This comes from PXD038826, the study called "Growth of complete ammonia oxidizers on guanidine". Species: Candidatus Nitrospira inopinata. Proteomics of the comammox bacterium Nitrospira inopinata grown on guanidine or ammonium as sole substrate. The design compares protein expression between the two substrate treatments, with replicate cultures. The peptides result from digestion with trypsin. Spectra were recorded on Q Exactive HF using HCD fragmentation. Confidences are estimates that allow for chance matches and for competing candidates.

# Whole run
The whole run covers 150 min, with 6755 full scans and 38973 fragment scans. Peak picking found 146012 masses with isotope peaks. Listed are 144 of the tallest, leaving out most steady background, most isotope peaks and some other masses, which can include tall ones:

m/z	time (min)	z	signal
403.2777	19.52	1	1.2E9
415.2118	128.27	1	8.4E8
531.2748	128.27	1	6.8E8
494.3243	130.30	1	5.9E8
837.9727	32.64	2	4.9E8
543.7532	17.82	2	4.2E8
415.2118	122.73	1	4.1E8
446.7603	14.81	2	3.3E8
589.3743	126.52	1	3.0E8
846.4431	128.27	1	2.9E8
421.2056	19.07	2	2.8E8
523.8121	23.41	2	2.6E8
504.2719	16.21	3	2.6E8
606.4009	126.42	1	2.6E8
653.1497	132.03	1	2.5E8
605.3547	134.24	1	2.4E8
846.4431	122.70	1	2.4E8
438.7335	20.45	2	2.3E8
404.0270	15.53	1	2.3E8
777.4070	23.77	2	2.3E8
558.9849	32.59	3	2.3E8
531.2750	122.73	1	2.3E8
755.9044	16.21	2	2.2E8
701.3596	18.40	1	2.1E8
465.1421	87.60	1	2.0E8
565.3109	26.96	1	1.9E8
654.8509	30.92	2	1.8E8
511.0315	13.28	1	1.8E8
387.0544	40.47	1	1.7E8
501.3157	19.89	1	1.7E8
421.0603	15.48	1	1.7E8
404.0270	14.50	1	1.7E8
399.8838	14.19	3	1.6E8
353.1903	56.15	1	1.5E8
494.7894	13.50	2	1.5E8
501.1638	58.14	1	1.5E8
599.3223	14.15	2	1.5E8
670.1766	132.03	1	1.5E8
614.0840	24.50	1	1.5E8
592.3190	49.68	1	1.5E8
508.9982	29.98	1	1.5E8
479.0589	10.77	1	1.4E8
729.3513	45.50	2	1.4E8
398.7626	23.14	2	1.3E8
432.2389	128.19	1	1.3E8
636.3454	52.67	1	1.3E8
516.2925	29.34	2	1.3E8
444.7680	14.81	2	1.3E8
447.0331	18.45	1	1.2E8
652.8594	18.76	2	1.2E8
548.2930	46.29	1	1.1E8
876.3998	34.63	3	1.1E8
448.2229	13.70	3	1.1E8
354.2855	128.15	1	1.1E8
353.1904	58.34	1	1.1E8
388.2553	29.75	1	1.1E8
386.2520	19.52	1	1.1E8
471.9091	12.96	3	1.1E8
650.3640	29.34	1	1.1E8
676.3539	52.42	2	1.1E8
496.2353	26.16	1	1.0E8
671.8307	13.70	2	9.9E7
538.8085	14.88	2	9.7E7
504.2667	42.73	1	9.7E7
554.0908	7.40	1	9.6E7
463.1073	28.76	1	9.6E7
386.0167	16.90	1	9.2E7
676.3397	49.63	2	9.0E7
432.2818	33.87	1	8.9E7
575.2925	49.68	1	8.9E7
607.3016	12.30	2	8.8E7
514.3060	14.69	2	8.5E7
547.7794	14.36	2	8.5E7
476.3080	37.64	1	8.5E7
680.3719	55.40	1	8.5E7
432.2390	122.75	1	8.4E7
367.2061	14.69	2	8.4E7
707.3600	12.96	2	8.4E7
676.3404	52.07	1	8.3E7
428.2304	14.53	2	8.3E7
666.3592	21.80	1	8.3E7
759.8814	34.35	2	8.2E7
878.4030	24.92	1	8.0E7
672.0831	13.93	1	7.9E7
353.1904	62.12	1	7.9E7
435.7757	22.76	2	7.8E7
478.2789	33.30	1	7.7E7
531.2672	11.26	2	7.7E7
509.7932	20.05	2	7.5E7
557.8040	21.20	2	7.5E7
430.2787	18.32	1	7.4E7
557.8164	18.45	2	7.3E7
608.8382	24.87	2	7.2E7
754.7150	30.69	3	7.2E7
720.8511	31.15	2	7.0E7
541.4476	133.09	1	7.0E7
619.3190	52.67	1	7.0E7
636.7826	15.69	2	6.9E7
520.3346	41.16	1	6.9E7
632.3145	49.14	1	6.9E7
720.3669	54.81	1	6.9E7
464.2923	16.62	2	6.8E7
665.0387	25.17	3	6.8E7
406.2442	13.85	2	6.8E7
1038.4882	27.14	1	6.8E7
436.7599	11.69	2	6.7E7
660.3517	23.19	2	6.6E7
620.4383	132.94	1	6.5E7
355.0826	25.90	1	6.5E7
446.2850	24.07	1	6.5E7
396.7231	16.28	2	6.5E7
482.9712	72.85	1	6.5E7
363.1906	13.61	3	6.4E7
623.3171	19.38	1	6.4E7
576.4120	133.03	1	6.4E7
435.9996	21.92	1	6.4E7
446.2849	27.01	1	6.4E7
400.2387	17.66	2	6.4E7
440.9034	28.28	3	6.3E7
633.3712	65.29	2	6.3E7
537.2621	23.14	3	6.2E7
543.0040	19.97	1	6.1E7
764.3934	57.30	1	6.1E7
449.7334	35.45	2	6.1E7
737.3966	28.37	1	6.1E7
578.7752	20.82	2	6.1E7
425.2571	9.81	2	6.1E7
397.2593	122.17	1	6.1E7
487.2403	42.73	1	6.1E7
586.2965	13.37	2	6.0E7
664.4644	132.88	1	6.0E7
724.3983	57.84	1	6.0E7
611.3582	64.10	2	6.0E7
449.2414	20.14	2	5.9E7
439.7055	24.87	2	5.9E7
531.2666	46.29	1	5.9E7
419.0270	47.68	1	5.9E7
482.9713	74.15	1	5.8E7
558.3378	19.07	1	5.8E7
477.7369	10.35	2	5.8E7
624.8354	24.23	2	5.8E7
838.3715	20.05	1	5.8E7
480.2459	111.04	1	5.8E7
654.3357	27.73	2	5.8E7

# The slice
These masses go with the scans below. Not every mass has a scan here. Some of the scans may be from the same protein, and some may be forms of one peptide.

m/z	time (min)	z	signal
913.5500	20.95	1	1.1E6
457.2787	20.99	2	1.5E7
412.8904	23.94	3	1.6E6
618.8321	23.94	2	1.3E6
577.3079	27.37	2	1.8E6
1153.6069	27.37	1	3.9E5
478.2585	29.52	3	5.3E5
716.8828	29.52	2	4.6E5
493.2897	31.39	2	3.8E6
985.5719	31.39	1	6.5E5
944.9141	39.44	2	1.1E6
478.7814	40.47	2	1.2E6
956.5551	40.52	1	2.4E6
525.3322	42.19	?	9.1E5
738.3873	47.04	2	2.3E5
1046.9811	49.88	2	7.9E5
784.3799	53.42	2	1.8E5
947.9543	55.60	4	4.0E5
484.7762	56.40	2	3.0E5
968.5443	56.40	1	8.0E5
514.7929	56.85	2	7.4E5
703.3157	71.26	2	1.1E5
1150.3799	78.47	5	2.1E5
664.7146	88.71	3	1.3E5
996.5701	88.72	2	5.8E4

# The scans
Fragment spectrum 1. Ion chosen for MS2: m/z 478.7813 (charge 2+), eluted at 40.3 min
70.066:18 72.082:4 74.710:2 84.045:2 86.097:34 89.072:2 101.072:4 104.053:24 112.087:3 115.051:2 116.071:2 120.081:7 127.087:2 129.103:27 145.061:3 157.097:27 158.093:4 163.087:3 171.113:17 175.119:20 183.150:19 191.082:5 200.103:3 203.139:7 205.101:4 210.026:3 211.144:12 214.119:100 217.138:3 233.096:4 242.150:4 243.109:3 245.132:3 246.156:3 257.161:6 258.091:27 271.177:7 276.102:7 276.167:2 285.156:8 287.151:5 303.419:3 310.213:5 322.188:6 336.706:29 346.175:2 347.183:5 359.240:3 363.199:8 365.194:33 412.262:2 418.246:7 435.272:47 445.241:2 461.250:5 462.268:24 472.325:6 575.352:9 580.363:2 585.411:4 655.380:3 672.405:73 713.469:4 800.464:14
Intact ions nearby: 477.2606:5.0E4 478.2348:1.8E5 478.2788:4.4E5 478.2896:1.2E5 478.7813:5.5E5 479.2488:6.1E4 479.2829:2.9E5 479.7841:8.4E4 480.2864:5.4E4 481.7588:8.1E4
Ions assigned:
175.119	y1 +R
276.167	y2 +T
363.199	y3 +S
462.268	y4 +V
575.352	y5 +I
672.405	y6 +P
336.706	y6²⁺
800.464	y8 +GA
157.097	b1 +(carb)-L
214.119	b2 +G
285.156	b3 +A
158.093	y1-NH3
346.175	y3-NH3
445.241	y4-NH3
655.380	y6-NH3
129.103	a1
257.161	a3
183.150	int PI-CO
211.144	int PI
310.213	int PIV
70.066	imm(P)
72.082	imm(V)
86.097	imm(L/I)
112.087	imm(R-NH3)
Rank 1: (carb)-LGAPIVSTR, probability 0.90
Protein: Serine hydroxymethyltransferase (glyA, A0A0S4KQC5, Candidatus Nitrospira)

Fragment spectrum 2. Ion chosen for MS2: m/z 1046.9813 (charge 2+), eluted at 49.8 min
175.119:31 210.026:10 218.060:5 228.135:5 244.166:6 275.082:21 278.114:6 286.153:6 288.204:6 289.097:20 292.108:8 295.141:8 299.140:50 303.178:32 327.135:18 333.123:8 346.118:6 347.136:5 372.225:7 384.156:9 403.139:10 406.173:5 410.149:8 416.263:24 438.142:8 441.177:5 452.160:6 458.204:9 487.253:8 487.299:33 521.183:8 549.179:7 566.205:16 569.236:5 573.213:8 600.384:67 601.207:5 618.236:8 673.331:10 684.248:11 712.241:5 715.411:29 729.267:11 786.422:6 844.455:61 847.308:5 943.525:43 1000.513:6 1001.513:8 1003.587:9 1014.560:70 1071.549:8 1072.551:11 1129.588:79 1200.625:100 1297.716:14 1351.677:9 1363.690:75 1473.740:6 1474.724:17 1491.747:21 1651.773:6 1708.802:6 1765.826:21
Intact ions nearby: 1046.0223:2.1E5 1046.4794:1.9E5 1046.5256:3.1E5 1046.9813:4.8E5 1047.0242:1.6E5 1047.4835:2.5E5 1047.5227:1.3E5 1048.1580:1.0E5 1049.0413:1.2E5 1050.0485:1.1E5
Ions assigned:
175.119	y1 +R
303.178	y2 +Q
416.263	y3 +I
487.299	y4 +A
600.384	y5 +L
715.411	y6 +D
844.455	y7 +E
943.525	y8 +V
1014.560	y9 +A
1129.588	y10 +D
1200.625	y11 +A
1363.690	y12 +Y
1491.747	y13 +Q
1651.773	y14 +C(cam)
1708.802	y15 +G
1765.826	y16 +G
327.135	b2 +YY
384.156	b3 +G
441.177	b4 +G
601.207	b5 +C(cam)
729.267	b6 +Q
286.153	y2-NH3
1473.740	y13-H2O
1474.724	y13-NH3
712.241	b6-NH3
299.140	a2
573.213	a5
218.060	int GC(cam)
275.082	int GGC(cam)
278.114	int YGG
289.097	int C(cam)Q
346.118	int GC(cam)Q
403.139	int GGC(cam)Q
452.160	int C(cam)QY
Rank 1: YYGGC(cam)QYADAVEDLAIQR at M+1, probability 0.99
Protein: Serine hydroxymethyltransferase (glyA, A0A0S4KQC5, Candidatus Nitrospira)

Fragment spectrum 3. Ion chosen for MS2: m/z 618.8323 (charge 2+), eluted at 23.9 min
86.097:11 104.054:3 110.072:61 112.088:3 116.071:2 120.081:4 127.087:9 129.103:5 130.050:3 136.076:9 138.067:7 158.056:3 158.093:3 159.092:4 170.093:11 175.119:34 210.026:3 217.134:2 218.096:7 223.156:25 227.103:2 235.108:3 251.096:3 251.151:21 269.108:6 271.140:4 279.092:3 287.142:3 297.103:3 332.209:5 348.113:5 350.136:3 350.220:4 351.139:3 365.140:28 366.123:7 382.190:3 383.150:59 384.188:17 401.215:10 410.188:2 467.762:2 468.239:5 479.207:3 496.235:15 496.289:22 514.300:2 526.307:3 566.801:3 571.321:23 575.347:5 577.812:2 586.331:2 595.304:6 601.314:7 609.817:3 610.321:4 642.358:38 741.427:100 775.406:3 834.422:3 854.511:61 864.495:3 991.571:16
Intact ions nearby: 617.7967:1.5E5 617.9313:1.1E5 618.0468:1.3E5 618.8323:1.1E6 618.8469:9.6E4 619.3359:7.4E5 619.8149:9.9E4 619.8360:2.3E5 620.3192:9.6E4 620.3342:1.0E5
Ions assigned:
175.119	y1 +R
401.215	y3 +PE
514.300	y4 +L
571.321	y5 +G
642.358	y6 +A
741.427	y7 +V
854.511	y8 +I
991.571	y9 +H
496.289	y9²⁺
383.150	b3 +NMH
496.235	b4 +I
595.304	b5 +V
158.093	y1-NH3
384.188	y3-NH3
365.140	b3-H2O
366.123	b3-NH3
479.207	b4-NH3
218.096	a2
468.239	a4
610.321	p-NH3²⁺
223.156	int HI-CO
227.103	int PE
251.151	int HI
269.108	int MH
350.220	int HIV
382.190	int MHI
86.097	imm(L/I)
104.054	imm(M)
110.072	imm(H)
112.088	imm(R-NH3)
Rank 1: NMHIVAGLPER, probability 0.99
Protein: Putative N-carbamoyl-D-amino acid hydrolase (NITINOP_3272, A0A0S4L0R6, Candidatus Nitrospira)

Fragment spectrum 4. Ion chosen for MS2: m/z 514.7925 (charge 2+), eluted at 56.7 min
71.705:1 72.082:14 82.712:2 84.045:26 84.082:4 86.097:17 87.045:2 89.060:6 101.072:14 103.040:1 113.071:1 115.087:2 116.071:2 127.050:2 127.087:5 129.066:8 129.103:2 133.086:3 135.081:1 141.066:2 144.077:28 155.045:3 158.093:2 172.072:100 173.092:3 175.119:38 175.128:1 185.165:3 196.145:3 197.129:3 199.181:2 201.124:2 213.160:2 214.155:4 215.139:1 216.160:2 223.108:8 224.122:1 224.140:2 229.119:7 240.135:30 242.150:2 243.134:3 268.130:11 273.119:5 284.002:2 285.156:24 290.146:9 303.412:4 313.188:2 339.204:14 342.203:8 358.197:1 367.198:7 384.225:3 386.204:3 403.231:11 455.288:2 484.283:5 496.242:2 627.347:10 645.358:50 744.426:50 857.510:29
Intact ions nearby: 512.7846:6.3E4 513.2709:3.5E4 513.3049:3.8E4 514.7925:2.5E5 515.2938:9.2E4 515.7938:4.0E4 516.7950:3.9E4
Ions assigned:
175.119	y1 +R
290.146	y2 +D
403.231	y3 +I
645.358	y5 +EL
744.426	y6 +V
857.510	y7 +I
172.072	b1 +(carb)-Q
285.156	b2 +I
384.225	b3 +V
158.093	y1-NH3
273.119	y2-NH3
386.204	y3-NH3
627.347	y5-H2O
268.130	b2-NH3
367.198	b3-NH3
496.242	b4-NH3
144.077	a1
185.165	int IV-CO
201.124	int VE-CO
213.160	int IV
215.139	int EL-CO
229.119	int VE
243.134	int EL
342.203	int IVE
455.288	int IVEL
72.082	imm(V)
84.045	imm(E-H2O)
86.097	imm(L/I)
101.072	imm(Q)
Rank 1: (carb)-QIVELIDR, probability 0.80; or something unlisted, probability 0.20
Protein: Serine hydroxymethyltransferase (glyA, A0A0S4KQC5, Candidatus Nitrospira), if the peptide is right

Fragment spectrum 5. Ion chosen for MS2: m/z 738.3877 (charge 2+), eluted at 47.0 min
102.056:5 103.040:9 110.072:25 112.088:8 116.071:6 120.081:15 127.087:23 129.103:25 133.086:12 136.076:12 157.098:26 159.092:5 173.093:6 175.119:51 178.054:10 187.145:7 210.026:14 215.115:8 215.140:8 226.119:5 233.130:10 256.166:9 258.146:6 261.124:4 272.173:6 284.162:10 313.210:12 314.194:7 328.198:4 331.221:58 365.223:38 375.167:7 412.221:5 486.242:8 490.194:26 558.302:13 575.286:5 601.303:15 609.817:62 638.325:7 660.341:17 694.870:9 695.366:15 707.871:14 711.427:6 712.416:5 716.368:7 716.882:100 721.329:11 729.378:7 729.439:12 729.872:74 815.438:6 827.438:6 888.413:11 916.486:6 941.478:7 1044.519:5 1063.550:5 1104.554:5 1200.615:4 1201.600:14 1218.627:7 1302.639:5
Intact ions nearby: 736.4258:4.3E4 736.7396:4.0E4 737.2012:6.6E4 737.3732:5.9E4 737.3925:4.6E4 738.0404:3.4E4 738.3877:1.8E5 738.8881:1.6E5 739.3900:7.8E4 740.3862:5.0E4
Ions assigned:
175.119	y1 +R
331.221	y2 +R
729.439	y6
365.223	y6²⁺
1218.627	y10
609.817	y10²⁺
660.341	y11²⁺ +T
157.098	b1 +(carb)-L
258.146	b2 +T
313.210	y2-H2O
314.194	y2-NH3
486.242	y4-NH3
711.427	y6-H2O
712.416	y6-NH3
827.438	y7-NH3
941.478	y8-NH3
1104.554	y9-NH3
1200.615	y10-H2O
1201.600	y10-NH3
601.303	y10-NH3²⁺
1302.639	y11-NH3
129.103	a1
729.378	p-H2O²⁺
729.872	p-NH3²⁺
233.130	int PY-CO
261.124	int PY
375.167	int PYN
490.194	int PYND
716.368	int PYNDLL
112.088	imm(R-NH3)
136.076	imm(Y)
Rank 1: (carb)-LTPYNDLLGDRR, probability 0.40; or something unlisted, probability 0.60
Protein: Putative N-carbamoyl-D-amino acid hydrolase (NITINOP_3272, A0A0S4L0R6, Candidatus Nitrospira), if the peptide is right

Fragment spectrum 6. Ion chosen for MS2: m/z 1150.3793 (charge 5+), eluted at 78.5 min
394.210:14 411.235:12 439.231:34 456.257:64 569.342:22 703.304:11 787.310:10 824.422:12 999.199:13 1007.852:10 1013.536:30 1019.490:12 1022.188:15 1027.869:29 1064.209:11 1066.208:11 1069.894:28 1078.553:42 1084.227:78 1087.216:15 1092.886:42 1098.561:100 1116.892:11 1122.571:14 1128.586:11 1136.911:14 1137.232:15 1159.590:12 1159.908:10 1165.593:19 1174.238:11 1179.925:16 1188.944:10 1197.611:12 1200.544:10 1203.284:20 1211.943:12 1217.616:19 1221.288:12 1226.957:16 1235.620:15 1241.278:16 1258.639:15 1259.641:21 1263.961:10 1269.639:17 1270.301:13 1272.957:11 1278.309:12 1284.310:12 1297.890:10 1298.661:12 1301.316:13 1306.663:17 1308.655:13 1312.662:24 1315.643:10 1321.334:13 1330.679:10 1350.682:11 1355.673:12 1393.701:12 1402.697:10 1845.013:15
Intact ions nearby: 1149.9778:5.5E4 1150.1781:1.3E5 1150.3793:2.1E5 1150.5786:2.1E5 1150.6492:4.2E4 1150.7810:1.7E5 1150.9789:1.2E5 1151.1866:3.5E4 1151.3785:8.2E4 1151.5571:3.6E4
Ions assigned: none made
Rank 1: unassigned

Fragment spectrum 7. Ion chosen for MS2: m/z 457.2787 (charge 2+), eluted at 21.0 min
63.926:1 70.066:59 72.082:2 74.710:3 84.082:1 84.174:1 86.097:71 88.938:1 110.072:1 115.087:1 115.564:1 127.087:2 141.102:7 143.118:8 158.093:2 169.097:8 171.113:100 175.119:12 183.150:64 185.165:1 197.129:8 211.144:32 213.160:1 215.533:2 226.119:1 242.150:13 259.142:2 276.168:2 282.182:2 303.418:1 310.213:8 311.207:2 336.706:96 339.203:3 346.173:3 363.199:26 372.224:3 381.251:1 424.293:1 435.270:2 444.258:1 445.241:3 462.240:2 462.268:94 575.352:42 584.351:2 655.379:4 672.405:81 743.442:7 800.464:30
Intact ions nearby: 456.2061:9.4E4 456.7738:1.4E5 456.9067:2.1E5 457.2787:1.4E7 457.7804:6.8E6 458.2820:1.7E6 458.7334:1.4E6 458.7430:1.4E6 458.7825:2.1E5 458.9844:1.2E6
Compared with scan 1, the neutral mass is about 43.01 Da lighter. Recurring here: that scan's y1, y2, y3, y4, y5, y6, y6²⁺ and y8. Shifted by that mass: scan 1's b2 to 171.113, b3 to 242.150.
Ions assigned:
175.119	y1 +R
276.168	y2 +T
363.199	y3 +S
462.268	y4 +V
575.352	y5 +I
672.405	y6 +P
336.706	y6²⁺
743.442	y7 +A
372.224	y7²⁺
800.464	y8 +G
171.113	b2 +LG
242.150	b3 +A
339.203	b4 +P
158.093	y1-NH3
259.142	y2-NH3
346.173	y3-NH3
444.258	y4-H2O
445.241	y4-NH3
655.379	y6-NH3
143.118	a2
311.207	a4
141.102	int AP-CO
169.097	int AP
183.150	int PI-CO
185.165	int IV-CO
211.144	int PI
213.160	int IV
226.119	int GAP
282.182	int API
310.213	int PIV
381.251	int APIV
70.066	imm(P)
72.082	imm(V)
86.097	imm(L/I)
Rank 1: LGAPIVSTR, probability 0.99
Protein: Serine hydroxymethyltransferase (glyA, A0A0S4KQC5, Candidatus Nitrospira)

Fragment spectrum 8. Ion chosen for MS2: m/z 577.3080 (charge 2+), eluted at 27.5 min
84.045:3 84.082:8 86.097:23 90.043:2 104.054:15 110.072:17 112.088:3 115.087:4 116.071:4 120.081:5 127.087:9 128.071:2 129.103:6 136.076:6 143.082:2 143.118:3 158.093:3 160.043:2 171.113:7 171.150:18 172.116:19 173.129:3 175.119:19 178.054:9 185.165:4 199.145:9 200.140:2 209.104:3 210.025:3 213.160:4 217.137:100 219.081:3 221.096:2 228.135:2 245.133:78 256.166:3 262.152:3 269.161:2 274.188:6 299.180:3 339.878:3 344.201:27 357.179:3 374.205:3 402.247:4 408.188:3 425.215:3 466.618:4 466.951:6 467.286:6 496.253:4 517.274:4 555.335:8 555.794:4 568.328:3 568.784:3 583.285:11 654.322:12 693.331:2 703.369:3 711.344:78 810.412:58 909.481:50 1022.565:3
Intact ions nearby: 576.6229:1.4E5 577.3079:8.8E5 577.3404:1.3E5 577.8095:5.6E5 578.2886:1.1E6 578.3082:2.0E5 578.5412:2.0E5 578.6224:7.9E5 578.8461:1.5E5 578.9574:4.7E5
Ions assigned:
175.119	y1 +R
262.152	y2 +S
425.215	y3 +Y
496.253	y4 +A
583.285	y5 +S
654.322	y6 +A
711.344	y7 +G
810.412	y8 +V
909.481	y9 +V
1022.565	y10 +I
245.133	b2 +MI
344.201	b3 +V
158.093	y1-NH3
408.188	y3-NH3
693.331	y7-H2O
217.137	a2
171.150	int VV-CO
185.165	int IV-CO
199.145	int VV
213.160	int IV
228.135	int VGA
256.166	int VVG
86.097	imm(L/I)
104.054	imm(M)
112.088	imm(R-NH3)
136.076	imm(Y)
Rank 1: MIVVGASAYSR, probability 0.99
Protein: Serine hydroxymethyltransferase (glyA, A0A0S4KQC5, Candidatus Nitrospira)

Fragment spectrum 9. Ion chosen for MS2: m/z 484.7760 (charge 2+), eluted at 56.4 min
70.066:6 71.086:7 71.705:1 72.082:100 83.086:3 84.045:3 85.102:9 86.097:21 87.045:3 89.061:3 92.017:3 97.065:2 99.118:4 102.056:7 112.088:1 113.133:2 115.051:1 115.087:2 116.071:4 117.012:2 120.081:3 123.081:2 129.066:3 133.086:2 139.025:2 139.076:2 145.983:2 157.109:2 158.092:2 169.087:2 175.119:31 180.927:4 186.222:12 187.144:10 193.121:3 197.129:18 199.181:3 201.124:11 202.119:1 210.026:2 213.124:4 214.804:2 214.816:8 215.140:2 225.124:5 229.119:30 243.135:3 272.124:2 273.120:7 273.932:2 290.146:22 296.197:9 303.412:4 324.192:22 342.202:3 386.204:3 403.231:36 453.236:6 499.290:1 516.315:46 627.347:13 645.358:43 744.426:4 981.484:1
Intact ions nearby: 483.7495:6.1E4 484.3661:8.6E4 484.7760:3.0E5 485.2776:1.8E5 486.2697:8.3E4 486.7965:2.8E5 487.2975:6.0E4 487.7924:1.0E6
Ions assigned:
175.119	y1 +R
290.146	y2 +D
403.231	y3 +I
516.315	y4 +L
645.358	y5 +E
744.426	y6 +V
225.124	b2 +(pyro)-QI
324.192	b3 +V
453.236	b4 +E
157.109	y1-H2O
158.092	y1-NH3
273.120	y2-NH3
386.204	y3-NH3
499.290	y4-NH3
627.347	y5-H2O
84.045	a1
197.129	a2
296.197	a3
201.124	int VE-CO
215.140	int EL-CO
229.119	int VE
243.135	int EL
342.202	int IVE
72.082	imm(V)
86.097	imm(L/I)
102.056	imm(E)
112.088	imm(R-NH3)
Rank 1: (pyro)-QIVELIDR, probability 0.99
Protein: Serine hydroxymethyltransferase (glyA, A0A0S4KQC5, Candidatus Nitrospira)

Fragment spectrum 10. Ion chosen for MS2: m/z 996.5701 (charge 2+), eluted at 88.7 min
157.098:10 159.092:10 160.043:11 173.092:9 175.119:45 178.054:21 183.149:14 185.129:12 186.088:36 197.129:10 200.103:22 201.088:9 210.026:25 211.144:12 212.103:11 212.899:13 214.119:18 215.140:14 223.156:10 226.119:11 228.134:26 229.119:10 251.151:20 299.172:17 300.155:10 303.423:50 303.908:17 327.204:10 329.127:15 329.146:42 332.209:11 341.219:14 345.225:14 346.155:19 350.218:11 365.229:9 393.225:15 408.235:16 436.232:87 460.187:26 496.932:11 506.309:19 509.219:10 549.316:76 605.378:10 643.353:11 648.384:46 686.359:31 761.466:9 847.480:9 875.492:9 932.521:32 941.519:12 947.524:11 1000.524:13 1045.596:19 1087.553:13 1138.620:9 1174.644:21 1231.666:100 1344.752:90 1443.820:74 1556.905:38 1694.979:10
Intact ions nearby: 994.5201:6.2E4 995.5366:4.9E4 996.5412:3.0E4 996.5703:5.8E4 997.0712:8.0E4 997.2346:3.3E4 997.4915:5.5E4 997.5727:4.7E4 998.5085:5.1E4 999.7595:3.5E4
Ions assigned:
175.119	y1 +R
875.492	y8
932.521	y9 +G
1045.596	y10 +L
1174.644	y11 +E
1231.666	y12 +G
1344.752	y13 +L
1443.820	y14 +V
1556.905	y15 +L
847.480	y16²⁺ +H
186.088	b2 +(carb)-AA
299.172	b3 +L
436.232	b4 +H
549.316	b5 +L
648.384	b6 +V
761.466	b7 +L
947.524	b9 +GE
408.235	a4
185.129	int AL
197.129	int LT-H2O
215.140	int LT
223.156	int LH-CO
251.151	int LH
300.155	int LGE
350.218	int HLV
Rank 1: (carb)-AALHLVLGELGSLLTTGQR, probability 0.90
Protein: Epimerase family protein YfcH (NITINOP_1129, A0A0S4KSC4, Candidatus Nitrospira)

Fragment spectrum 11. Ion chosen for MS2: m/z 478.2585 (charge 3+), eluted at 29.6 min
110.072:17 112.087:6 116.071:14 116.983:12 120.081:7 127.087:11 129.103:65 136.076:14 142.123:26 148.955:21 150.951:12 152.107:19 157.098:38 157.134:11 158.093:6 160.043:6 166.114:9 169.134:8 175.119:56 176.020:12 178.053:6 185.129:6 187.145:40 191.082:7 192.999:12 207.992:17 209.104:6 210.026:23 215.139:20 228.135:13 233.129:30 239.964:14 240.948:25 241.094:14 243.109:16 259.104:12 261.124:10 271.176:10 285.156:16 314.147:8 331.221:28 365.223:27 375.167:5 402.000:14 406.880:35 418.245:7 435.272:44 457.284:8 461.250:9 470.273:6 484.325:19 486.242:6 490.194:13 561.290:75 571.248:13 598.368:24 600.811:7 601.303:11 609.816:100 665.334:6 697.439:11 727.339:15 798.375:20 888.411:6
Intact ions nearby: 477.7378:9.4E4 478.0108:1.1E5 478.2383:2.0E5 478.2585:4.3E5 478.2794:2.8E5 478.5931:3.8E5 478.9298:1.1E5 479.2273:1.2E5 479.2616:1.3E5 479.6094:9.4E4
Ions assigned:
175.119	y1 +R
331.221	y2 +R
166.114	y2²⁺
365.223	y6²⁺
561.290	y9²⁺ +YND
609.816	y10²⁺ +P
406.880	y10³⁺
215.139	b2 +LT
158.093	y1-NH3
486.242	y4-NH3
600.811	y10-H2O²⁺
601.303	y10-NH3²⁺
187.145	a2
375.167	int PYN
490.194	int PYND
112.087	imm(R-NH3)
136.076	imm(Y)
Rank 1: LTPYNDLLGDRR, probability 0.90
Protein: Putative N-carbamoyl-D-amino acid hydrolase (NITINOP_3272, A0A0S4L0R6, Candidatus Nitrospira)

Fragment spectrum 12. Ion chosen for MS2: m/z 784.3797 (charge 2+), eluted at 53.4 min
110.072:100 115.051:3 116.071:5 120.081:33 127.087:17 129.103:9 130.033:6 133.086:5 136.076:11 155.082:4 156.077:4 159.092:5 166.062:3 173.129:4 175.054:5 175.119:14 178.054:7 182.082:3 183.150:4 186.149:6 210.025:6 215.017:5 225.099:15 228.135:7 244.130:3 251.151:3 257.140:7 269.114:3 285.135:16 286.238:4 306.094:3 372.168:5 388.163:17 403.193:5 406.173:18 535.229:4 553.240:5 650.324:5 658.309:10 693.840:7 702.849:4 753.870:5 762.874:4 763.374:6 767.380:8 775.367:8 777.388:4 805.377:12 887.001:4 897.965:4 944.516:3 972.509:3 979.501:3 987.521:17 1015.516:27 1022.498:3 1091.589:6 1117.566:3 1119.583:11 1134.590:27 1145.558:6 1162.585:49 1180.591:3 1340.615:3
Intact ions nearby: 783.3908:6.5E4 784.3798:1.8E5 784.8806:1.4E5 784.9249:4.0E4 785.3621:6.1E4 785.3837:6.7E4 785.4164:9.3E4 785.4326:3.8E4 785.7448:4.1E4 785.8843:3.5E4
Ions assigned:
182.082	y1 +Y
269.114	y2 +S
406.173	y3 +H
553.240	y4 +F
763.374	y6 +PI
1180.591	y9 +NRF
1340.615	y10 +C(cam)
115.051	b1 +(carb)-A
228.135	b2 +L
388.163	b3 +C(cam)
658.309	b5 +NR
805.377	b6 +F
403.193	b6²⁺
1015.516	b8 +PI
1162.585	b9 +F
650.324	b10²⁺ +H
693.840	b11²⁺ +S
535.229	y4-H2O
1145.558	b9-NH3
777.388	a6
987.521	a8
1134.590	a9
775.367	p-H2O²⁺
225.099	int HS
257.140	int FH-CO
285.135	int FH
372.168	int FHS
110.072	imm(H)
120.081	imm(F)
136.076	imm(Y)
Rank 1: (carb)-ALC(cam)NRFPIFHSY, probability 0.90
Protein: Serine hydroxymethyltransferase (glyA, A0A0S4KQC5, Candidatus Nitrospira)

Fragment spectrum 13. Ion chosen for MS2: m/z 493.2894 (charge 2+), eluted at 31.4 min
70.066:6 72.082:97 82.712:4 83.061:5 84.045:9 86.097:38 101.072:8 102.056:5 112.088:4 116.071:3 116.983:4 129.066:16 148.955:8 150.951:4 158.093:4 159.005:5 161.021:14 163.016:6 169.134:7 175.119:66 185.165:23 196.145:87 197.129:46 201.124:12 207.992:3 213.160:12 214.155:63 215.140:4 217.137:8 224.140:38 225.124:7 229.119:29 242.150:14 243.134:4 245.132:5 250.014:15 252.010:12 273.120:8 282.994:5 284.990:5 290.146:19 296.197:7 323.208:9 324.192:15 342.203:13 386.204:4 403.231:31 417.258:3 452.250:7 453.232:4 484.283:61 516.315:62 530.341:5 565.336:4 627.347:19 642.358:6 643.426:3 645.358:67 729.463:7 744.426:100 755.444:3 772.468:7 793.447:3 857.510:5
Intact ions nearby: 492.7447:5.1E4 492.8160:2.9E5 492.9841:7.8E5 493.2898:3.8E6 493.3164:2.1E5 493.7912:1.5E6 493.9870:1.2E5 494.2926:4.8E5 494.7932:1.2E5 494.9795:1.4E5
Compared with scan 9, the neutral mass is about 17.03 Da heavier. The peaks in common include that scan's y1, y2, y3, y4, y5 and y6. Moved by the same mass: scan 9's b2 to 242.150.
Ions assigned:
175.119	y1 +R
290.146	y2 +D
403.231	y3 +I
516.315	y4 +L
645.358	y5 +E
744.426	y6 +V
857.510	y7 +I
242.150	b2 +QI
158.093	y1-NH3
273.120	y2-NH3
386.204	y3-NH3
627.347	y5-H2O
224.140	b2-H2O
225.124	b2-NH3
323.208	b3-H2O
324.192	b3-NH3
452.250	b4-H2O
453.232	b4-NH3
565.336	b5-H2O
793.447	b7-H2O
101.072	a1
214.155	a2
484.283	p-H2O²⁺
185.165	int IV-CO
201.124	int VE-CO
213.160	int IV
215.140	int EL-CO
229.119	int VE
243.134	int EL
342.203	int IVE
72.082	imm(V)
84.045	imm(E-H2O)
86.097	imm(L/I)
102.056	imm(E)
112.088	imm(R-NH3)
Rank 1: QIVELIDR, probability 0.99
Protein: Serine hydroxymethyltransferase (glyA, A0A0S4KQC5, Candidatus Nitrospira)

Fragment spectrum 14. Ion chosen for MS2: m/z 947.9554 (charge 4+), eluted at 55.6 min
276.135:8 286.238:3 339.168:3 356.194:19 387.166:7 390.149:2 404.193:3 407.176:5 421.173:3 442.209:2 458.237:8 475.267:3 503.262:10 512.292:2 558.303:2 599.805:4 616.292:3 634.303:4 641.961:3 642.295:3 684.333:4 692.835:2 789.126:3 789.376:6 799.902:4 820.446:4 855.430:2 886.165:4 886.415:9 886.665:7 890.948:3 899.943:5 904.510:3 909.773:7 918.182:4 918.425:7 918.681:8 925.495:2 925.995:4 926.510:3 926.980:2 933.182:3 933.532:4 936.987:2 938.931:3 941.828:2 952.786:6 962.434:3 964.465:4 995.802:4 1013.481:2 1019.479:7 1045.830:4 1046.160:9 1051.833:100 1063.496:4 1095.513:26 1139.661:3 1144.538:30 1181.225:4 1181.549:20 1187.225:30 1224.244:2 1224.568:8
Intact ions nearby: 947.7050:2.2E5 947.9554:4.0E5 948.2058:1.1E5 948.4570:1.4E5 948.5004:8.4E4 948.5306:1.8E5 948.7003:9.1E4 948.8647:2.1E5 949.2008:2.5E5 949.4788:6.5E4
Ions assigned:
458.237	y4
684.333	y6 +PE
599.805	y10²⁺
692.835	y12²⁺ +GE
799.902	y14²⁺ +TI
899.943	y16²⁺ +AE
964.465	y17²⁺ +E
909.773	y24³⁺
952.786	y25³⁺ +E
995.802	y26³⁺ +E
1019.479	y27³⁺ +A
1051.833	y28³⁺ +P
1095.513	y29³⁺ +M
1144.538	y30³⁺ +F
1187.225	y31³⁺ +Q
356.194	b3 +VQQ
503.262	b4 +F
634.303	b5 +M
1224.568	b32³⁺
339.168	b3-NH3
616.292	b5-H2O
475.267	a4
276.135	int QF
404.193	int QQF
407.176	int QFM
Rank 1: VQQFMPAEEGSERLQEEAETIGEMVQRPEGREP at M+2, probability 0.99
Protein: Putative NHL repeat protein (NITINOP_1826, A0A0S4KQS6, Candidatus Nitrospira)

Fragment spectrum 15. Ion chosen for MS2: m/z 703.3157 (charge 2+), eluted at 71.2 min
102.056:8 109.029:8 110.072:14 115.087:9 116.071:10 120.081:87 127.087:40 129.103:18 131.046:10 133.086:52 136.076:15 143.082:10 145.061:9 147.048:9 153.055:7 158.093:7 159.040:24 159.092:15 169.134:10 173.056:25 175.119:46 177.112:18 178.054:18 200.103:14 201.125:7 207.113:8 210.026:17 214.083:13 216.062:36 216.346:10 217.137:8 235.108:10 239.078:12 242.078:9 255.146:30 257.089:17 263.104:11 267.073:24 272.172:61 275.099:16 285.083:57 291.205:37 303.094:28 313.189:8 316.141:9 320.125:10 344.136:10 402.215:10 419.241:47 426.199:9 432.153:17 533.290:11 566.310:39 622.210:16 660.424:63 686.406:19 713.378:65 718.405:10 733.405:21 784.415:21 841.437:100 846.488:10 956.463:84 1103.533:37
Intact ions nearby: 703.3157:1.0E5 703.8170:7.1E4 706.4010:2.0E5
Ions assigned:
175.119	y1 +R
272.172	y2 +P
419.241	y3 +F
566.310	y4 +F
713.378	y5 +F
784.415	y6 +A
841.437	y7 +G
956.463	y8 +D
1103.533	y9 +F
159.040	b1 +(carb)-D
216.062	b2 +G
303.094	b3 +S
622.210	b6 +FDG
158.093	y1-NH3
255.146	y2-NH3
402.215	y3-NH3
285.083	b3-H2O
432.153	b4-H2O
131.046	a1
275.099	a3
145.061	int GS
173.056	int DG
207.113	int SF-CO
235.108	int SF
263.104	int FD
320.125	int FDG
120.081	imm(F)
Rank 1: (carb)-DGSFDGAFFFPR, probability 0.90
Protein: Putative NHL repeat protein (NITINOP_1826, A0A0S4KQS6, Candidatus Nitrospira)

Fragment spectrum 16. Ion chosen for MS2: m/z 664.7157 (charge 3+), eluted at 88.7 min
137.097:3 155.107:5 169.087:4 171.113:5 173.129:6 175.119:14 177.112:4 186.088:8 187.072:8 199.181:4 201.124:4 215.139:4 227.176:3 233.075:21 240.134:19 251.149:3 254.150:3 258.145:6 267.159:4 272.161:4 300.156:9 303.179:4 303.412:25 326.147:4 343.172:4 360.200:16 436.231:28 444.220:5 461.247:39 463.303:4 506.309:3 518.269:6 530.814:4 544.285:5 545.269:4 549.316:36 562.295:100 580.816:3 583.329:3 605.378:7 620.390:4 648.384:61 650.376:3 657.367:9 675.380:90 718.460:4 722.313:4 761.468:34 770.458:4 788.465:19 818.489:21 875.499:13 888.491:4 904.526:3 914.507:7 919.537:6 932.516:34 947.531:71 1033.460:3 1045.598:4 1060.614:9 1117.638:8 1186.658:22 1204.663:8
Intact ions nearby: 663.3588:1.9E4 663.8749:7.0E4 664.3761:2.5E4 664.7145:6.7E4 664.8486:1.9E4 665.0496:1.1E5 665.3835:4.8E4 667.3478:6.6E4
Same neutral mass as scan 10, at another charge and at about the same time. The peaks in common include that scan's b5, b6, b7, b9, y1, y8, y9 and y10.
Ions assigned:
175.119	y1 +R
303.179	y2 +Q
360.200	y3 +G
461.247	y4 +T
562.295	y5 +T
675.380	y6 +L
788.465	y7 +L
875.499	y8 +S
932.516	y9 +G
1045.598	y10 +L
186.088	b2 +(carb)-AA
436.231	b4 +LH
549.316	b5 +L
648.384	b6 +V
761.468	b7 +L
818.489	b8 +G
947.531	b9 +E
1060.614	b10 +L
530.814	b10²⁺
1117.638	b11 +G
1204.663	b12 +S
343.172	y3-NH3
444.220	y4-NH3
544.285	y5-H2O
545.269	y5-NH3
657.367	y6-H2O
770.458	y7-H2O
914.507	y9-H2O
1186.658	b12-H2O
650.376	b13-H2O²⁺
620.390	a6
919.537	a9
171.113	int LG
173.129	int SL-CO
187.072	int GE
199.181	int LL-CO
201.124	int SL
215.139	int LT
227.176	int LL
240.134	int LGS-H2O
251.149	int LH
258.145	int LGS
300.156	int LGE
463.303	int LHLV
Rank 1: (carb)-AALHLVLGELGSLLTTGQR, probability 0.85; or something unlisted, probability 0.15
Protein: Epimerase family protein YfcH (NITINOP_1129, A0A0S4KSC4, Candidatus Nitrospira)

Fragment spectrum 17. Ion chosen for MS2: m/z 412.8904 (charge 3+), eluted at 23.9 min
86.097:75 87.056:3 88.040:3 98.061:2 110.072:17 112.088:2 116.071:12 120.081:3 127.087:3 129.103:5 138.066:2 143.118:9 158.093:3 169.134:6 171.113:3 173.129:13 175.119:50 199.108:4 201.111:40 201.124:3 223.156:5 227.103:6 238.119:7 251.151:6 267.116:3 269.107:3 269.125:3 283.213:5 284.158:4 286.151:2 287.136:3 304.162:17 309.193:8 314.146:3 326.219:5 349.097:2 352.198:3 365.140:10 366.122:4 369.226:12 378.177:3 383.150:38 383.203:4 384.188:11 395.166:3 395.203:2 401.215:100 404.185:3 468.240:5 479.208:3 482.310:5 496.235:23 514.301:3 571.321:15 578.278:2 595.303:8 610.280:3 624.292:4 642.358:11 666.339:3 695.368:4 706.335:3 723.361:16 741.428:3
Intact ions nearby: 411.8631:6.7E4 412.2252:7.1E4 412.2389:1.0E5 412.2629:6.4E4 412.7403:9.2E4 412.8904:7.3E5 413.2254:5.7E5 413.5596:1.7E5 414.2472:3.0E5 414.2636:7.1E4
Same neutral mass as scan 3, at another charge and at about the same time. Recurring here: scan 3's b4, b5, y1, y3, y4, y5, y6 and y7.
Ions assigned:
175.119	y1 +R
304.162	y2 +E
401.215	y3 +P
201.111	y3²⁺
514.301	y4 +L
571.321	y5 +G
642.358	y6 +A
741.428	y7 +V
383.150	b3 +NMH
496.235	b4 +I
595.303	b5 +V
666.339	b6 +A
723.361	b7 +G
158.093	y1-NH3
286.151	y2-H2O
287.136	y2-NH3
383.203	y3-H2O
384.188	y3-NH3
365.140	b3-H2O
366.122	b3-NH3
479.208	b4-NH3
578.278	b5-NH3
706.335	b7-NH3
87.056	a1
468.240	a4
695.368	a7
143.118	int VA-CO
171.113	int VA
199.108	int PE-CO
223.156	int HI-CO
227.103	int PE
251.151	int HI
269.107	int MH
86.097	imm(L/I)
110.072	imm(H)
112.088	imm(R-NH3)
Rank 1: NMHIVAGLPER, probability 0.99
Protein: Putative N-carbamoyl-D-amino acid hydrolase (NITINOP_3272, A0A0S4L0R6, Candidatus Nitrospira)

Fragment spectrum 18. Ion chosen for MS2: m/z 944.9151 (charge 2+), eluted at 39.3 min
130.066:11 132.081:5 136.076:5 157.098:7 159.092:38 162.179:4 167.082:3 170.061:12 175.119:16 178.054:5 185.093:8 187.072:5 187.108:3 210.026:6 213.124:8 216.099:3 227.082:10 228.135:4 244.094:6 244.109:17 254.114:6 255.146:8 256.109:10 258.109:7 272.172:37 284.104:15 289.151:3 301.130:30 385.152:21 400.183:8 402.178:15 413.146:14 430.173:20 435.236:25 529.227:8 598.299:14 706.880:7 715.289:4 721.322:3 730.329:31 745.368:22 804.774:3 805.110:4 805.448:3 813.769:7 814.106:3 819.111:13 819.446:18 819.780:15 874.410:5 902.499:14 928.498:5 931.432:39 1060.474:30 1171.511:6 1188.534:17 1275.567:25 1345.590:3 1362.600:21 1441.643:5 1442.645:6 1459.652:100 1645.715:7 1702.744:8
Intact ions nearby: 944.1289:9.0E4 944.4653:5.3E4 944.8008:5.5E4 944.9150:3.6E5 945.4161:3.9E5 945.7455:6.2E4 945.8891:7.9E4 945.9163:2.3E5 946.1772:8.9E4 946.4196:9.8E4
Ions assigned:
175.119	y1 +R
272.172	y2 +P
435.236	y3 +Y
598.299	y4 +Y
745.368	y5 +F
874.410	y6 +E
931.432	y7 +G
1060.474	y8 +E
1188.534	y9 +Q
1275.567	y10 +S
1362.600	y11 +S
1459.652	y12 +P
730.329	y12²⁺
1645.715	y14 +GE
1702.744	y15 +G
244.109	b2 +WG
301.130	b3 +G
430.173	b4 +E
255.146	y2-NH3
1171.511	y9-NH3
1441.643	y12-H2O
721.322	y12-H2O²⁺
402.178	a4
157.098	int PS-CO
167.082	int PS-H2O
185.093	int PS
187.072	int GE
216.099	int SQ
244.094	int GGE
258.109	int QE
400.183	int PSSQ
529.227	int PSSQE
136.076	imm(Y)
159.092	imm(W)
1442.645	y12-H2O M+1
Rank 1: WGGEPSSQEGEFYYPR, probability 0.99
Protein: Putative NHL repeat protein (NITINOP_1826, A0A0S4KQS6, Candidatus Nitrospira)

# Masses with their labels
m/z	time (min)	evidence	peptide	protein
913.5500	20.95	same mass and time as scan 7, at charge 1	LGAPIVSTR	glyA
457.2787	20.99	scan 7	LGAPIVSTR	glyA
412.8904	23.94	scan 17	NMHIVAGLPER	Putative N-carbamoyl-D-amino acid hydrolase (A0A0S4L0R6)
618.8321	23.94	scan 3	NMHIVAGLPER	Putative N-carbamoyl-D-amino acid hydrolase (A0A0S4L0R6)
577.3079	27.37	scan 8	MIVVGASAYSR	glyA
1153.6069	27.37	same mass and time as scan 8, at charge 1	MIVVGASAYSR	glyA
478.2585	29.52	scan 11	LTPYNDLLGDRR	Putative N-carbamoyl-D-amino acid hydrolase (A0A0S4L0R6)
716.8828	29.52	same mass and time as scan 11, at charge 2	LTPYNDLLGDRR	Putative N-carbamoyl-D-amino acid hydrolase (A0A0S4L0R6)
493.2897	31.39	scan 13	QIVELIDR	glyA
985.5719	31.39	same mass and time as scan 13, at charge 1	QIVELIDR	glyA
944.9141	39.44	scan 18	WGGEPSSQEGEFYYPR	Putative NHL repeat protein (A0A0S4KQS6)
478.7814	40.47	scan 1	(carb)-LGAPIVSTR	glyA
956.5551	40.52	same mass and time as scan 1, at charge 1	(carb)-LGAPIVSTR	glyA
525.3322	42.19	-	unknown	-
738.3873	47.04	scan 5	(carb)-LTPYNDLLGDRR (only a guess)	Putative N-carbamoyl-D-amino acid hydrolase (A0A0S4L0R6), if the peptide is right
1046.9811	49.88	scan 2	YYGGC(cam)QYADAVEDLAIQR at M+1	glyA
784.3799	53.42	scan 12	(carb)-ALC(cam)NRFPIFHSY	glyA
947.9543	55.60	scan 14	VQQFMPAEEGSERLQEEAETIGEMVQRPEGREP at M+2	Putative NHL repeat protein (A0A0S4KQS6)
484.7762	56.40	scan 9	(pyro)-QIVELIDR	glyA
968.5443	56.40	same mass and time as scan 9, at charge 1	(pyro)-QIVELIDR	glyA
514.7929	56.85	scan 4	(carb)-QIVELIDR (uncertain)	glyA, if the peptide is right
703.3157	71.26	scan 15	(carb)-DGSFDGAFFFPR	Putative NHL repeat protein (A0A0S4KQS6)
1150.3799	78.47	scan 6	unknown	-
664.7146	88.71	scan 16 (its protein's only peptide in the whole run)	(carb)-AALHLVLGELGSLLTTGQR	Epimerase family protein YfcH (A0A0S4KSC4) (rests on one peptide)
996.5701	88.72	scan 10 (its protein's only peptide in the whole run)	(carb)-AALHLVLGELGSLLTTGQR	Epimerase family protein YfcH (A0A0S4KSC4) (rests on one peptide)

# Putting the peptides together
- Scans 1, 2, 7, 8, 9, 12 and 13: 5 peptides of Serine hydroxymethyltransferase (glyA, A0A0S4KQC5, Candidatus Nitrospira). These scans cover residues 67-84, 173-183, 365-373, 382-389 and 409-420 of its 420 residues. Scan 4 may belong here too.
- Scans 3, 11 and 17: 2 peptides of Putative N-carbamoyl-D-amino acid hydrolase (NITINOP_3272, A0A0S4L0R6, Candidatus Nitrospira). These scans cover residues 76-86 and 246-257 of its 263 residues. Scan 5 may belong here too.
- Scans 14, 15 and 18: 3 peptides of Putative NHL repeat protein (NITINOP_1826, A0A0S4KQS6, Candidatus Nitrospira). These scans cover residues 212-227, 315-326 and 962-994 of its 994 residues.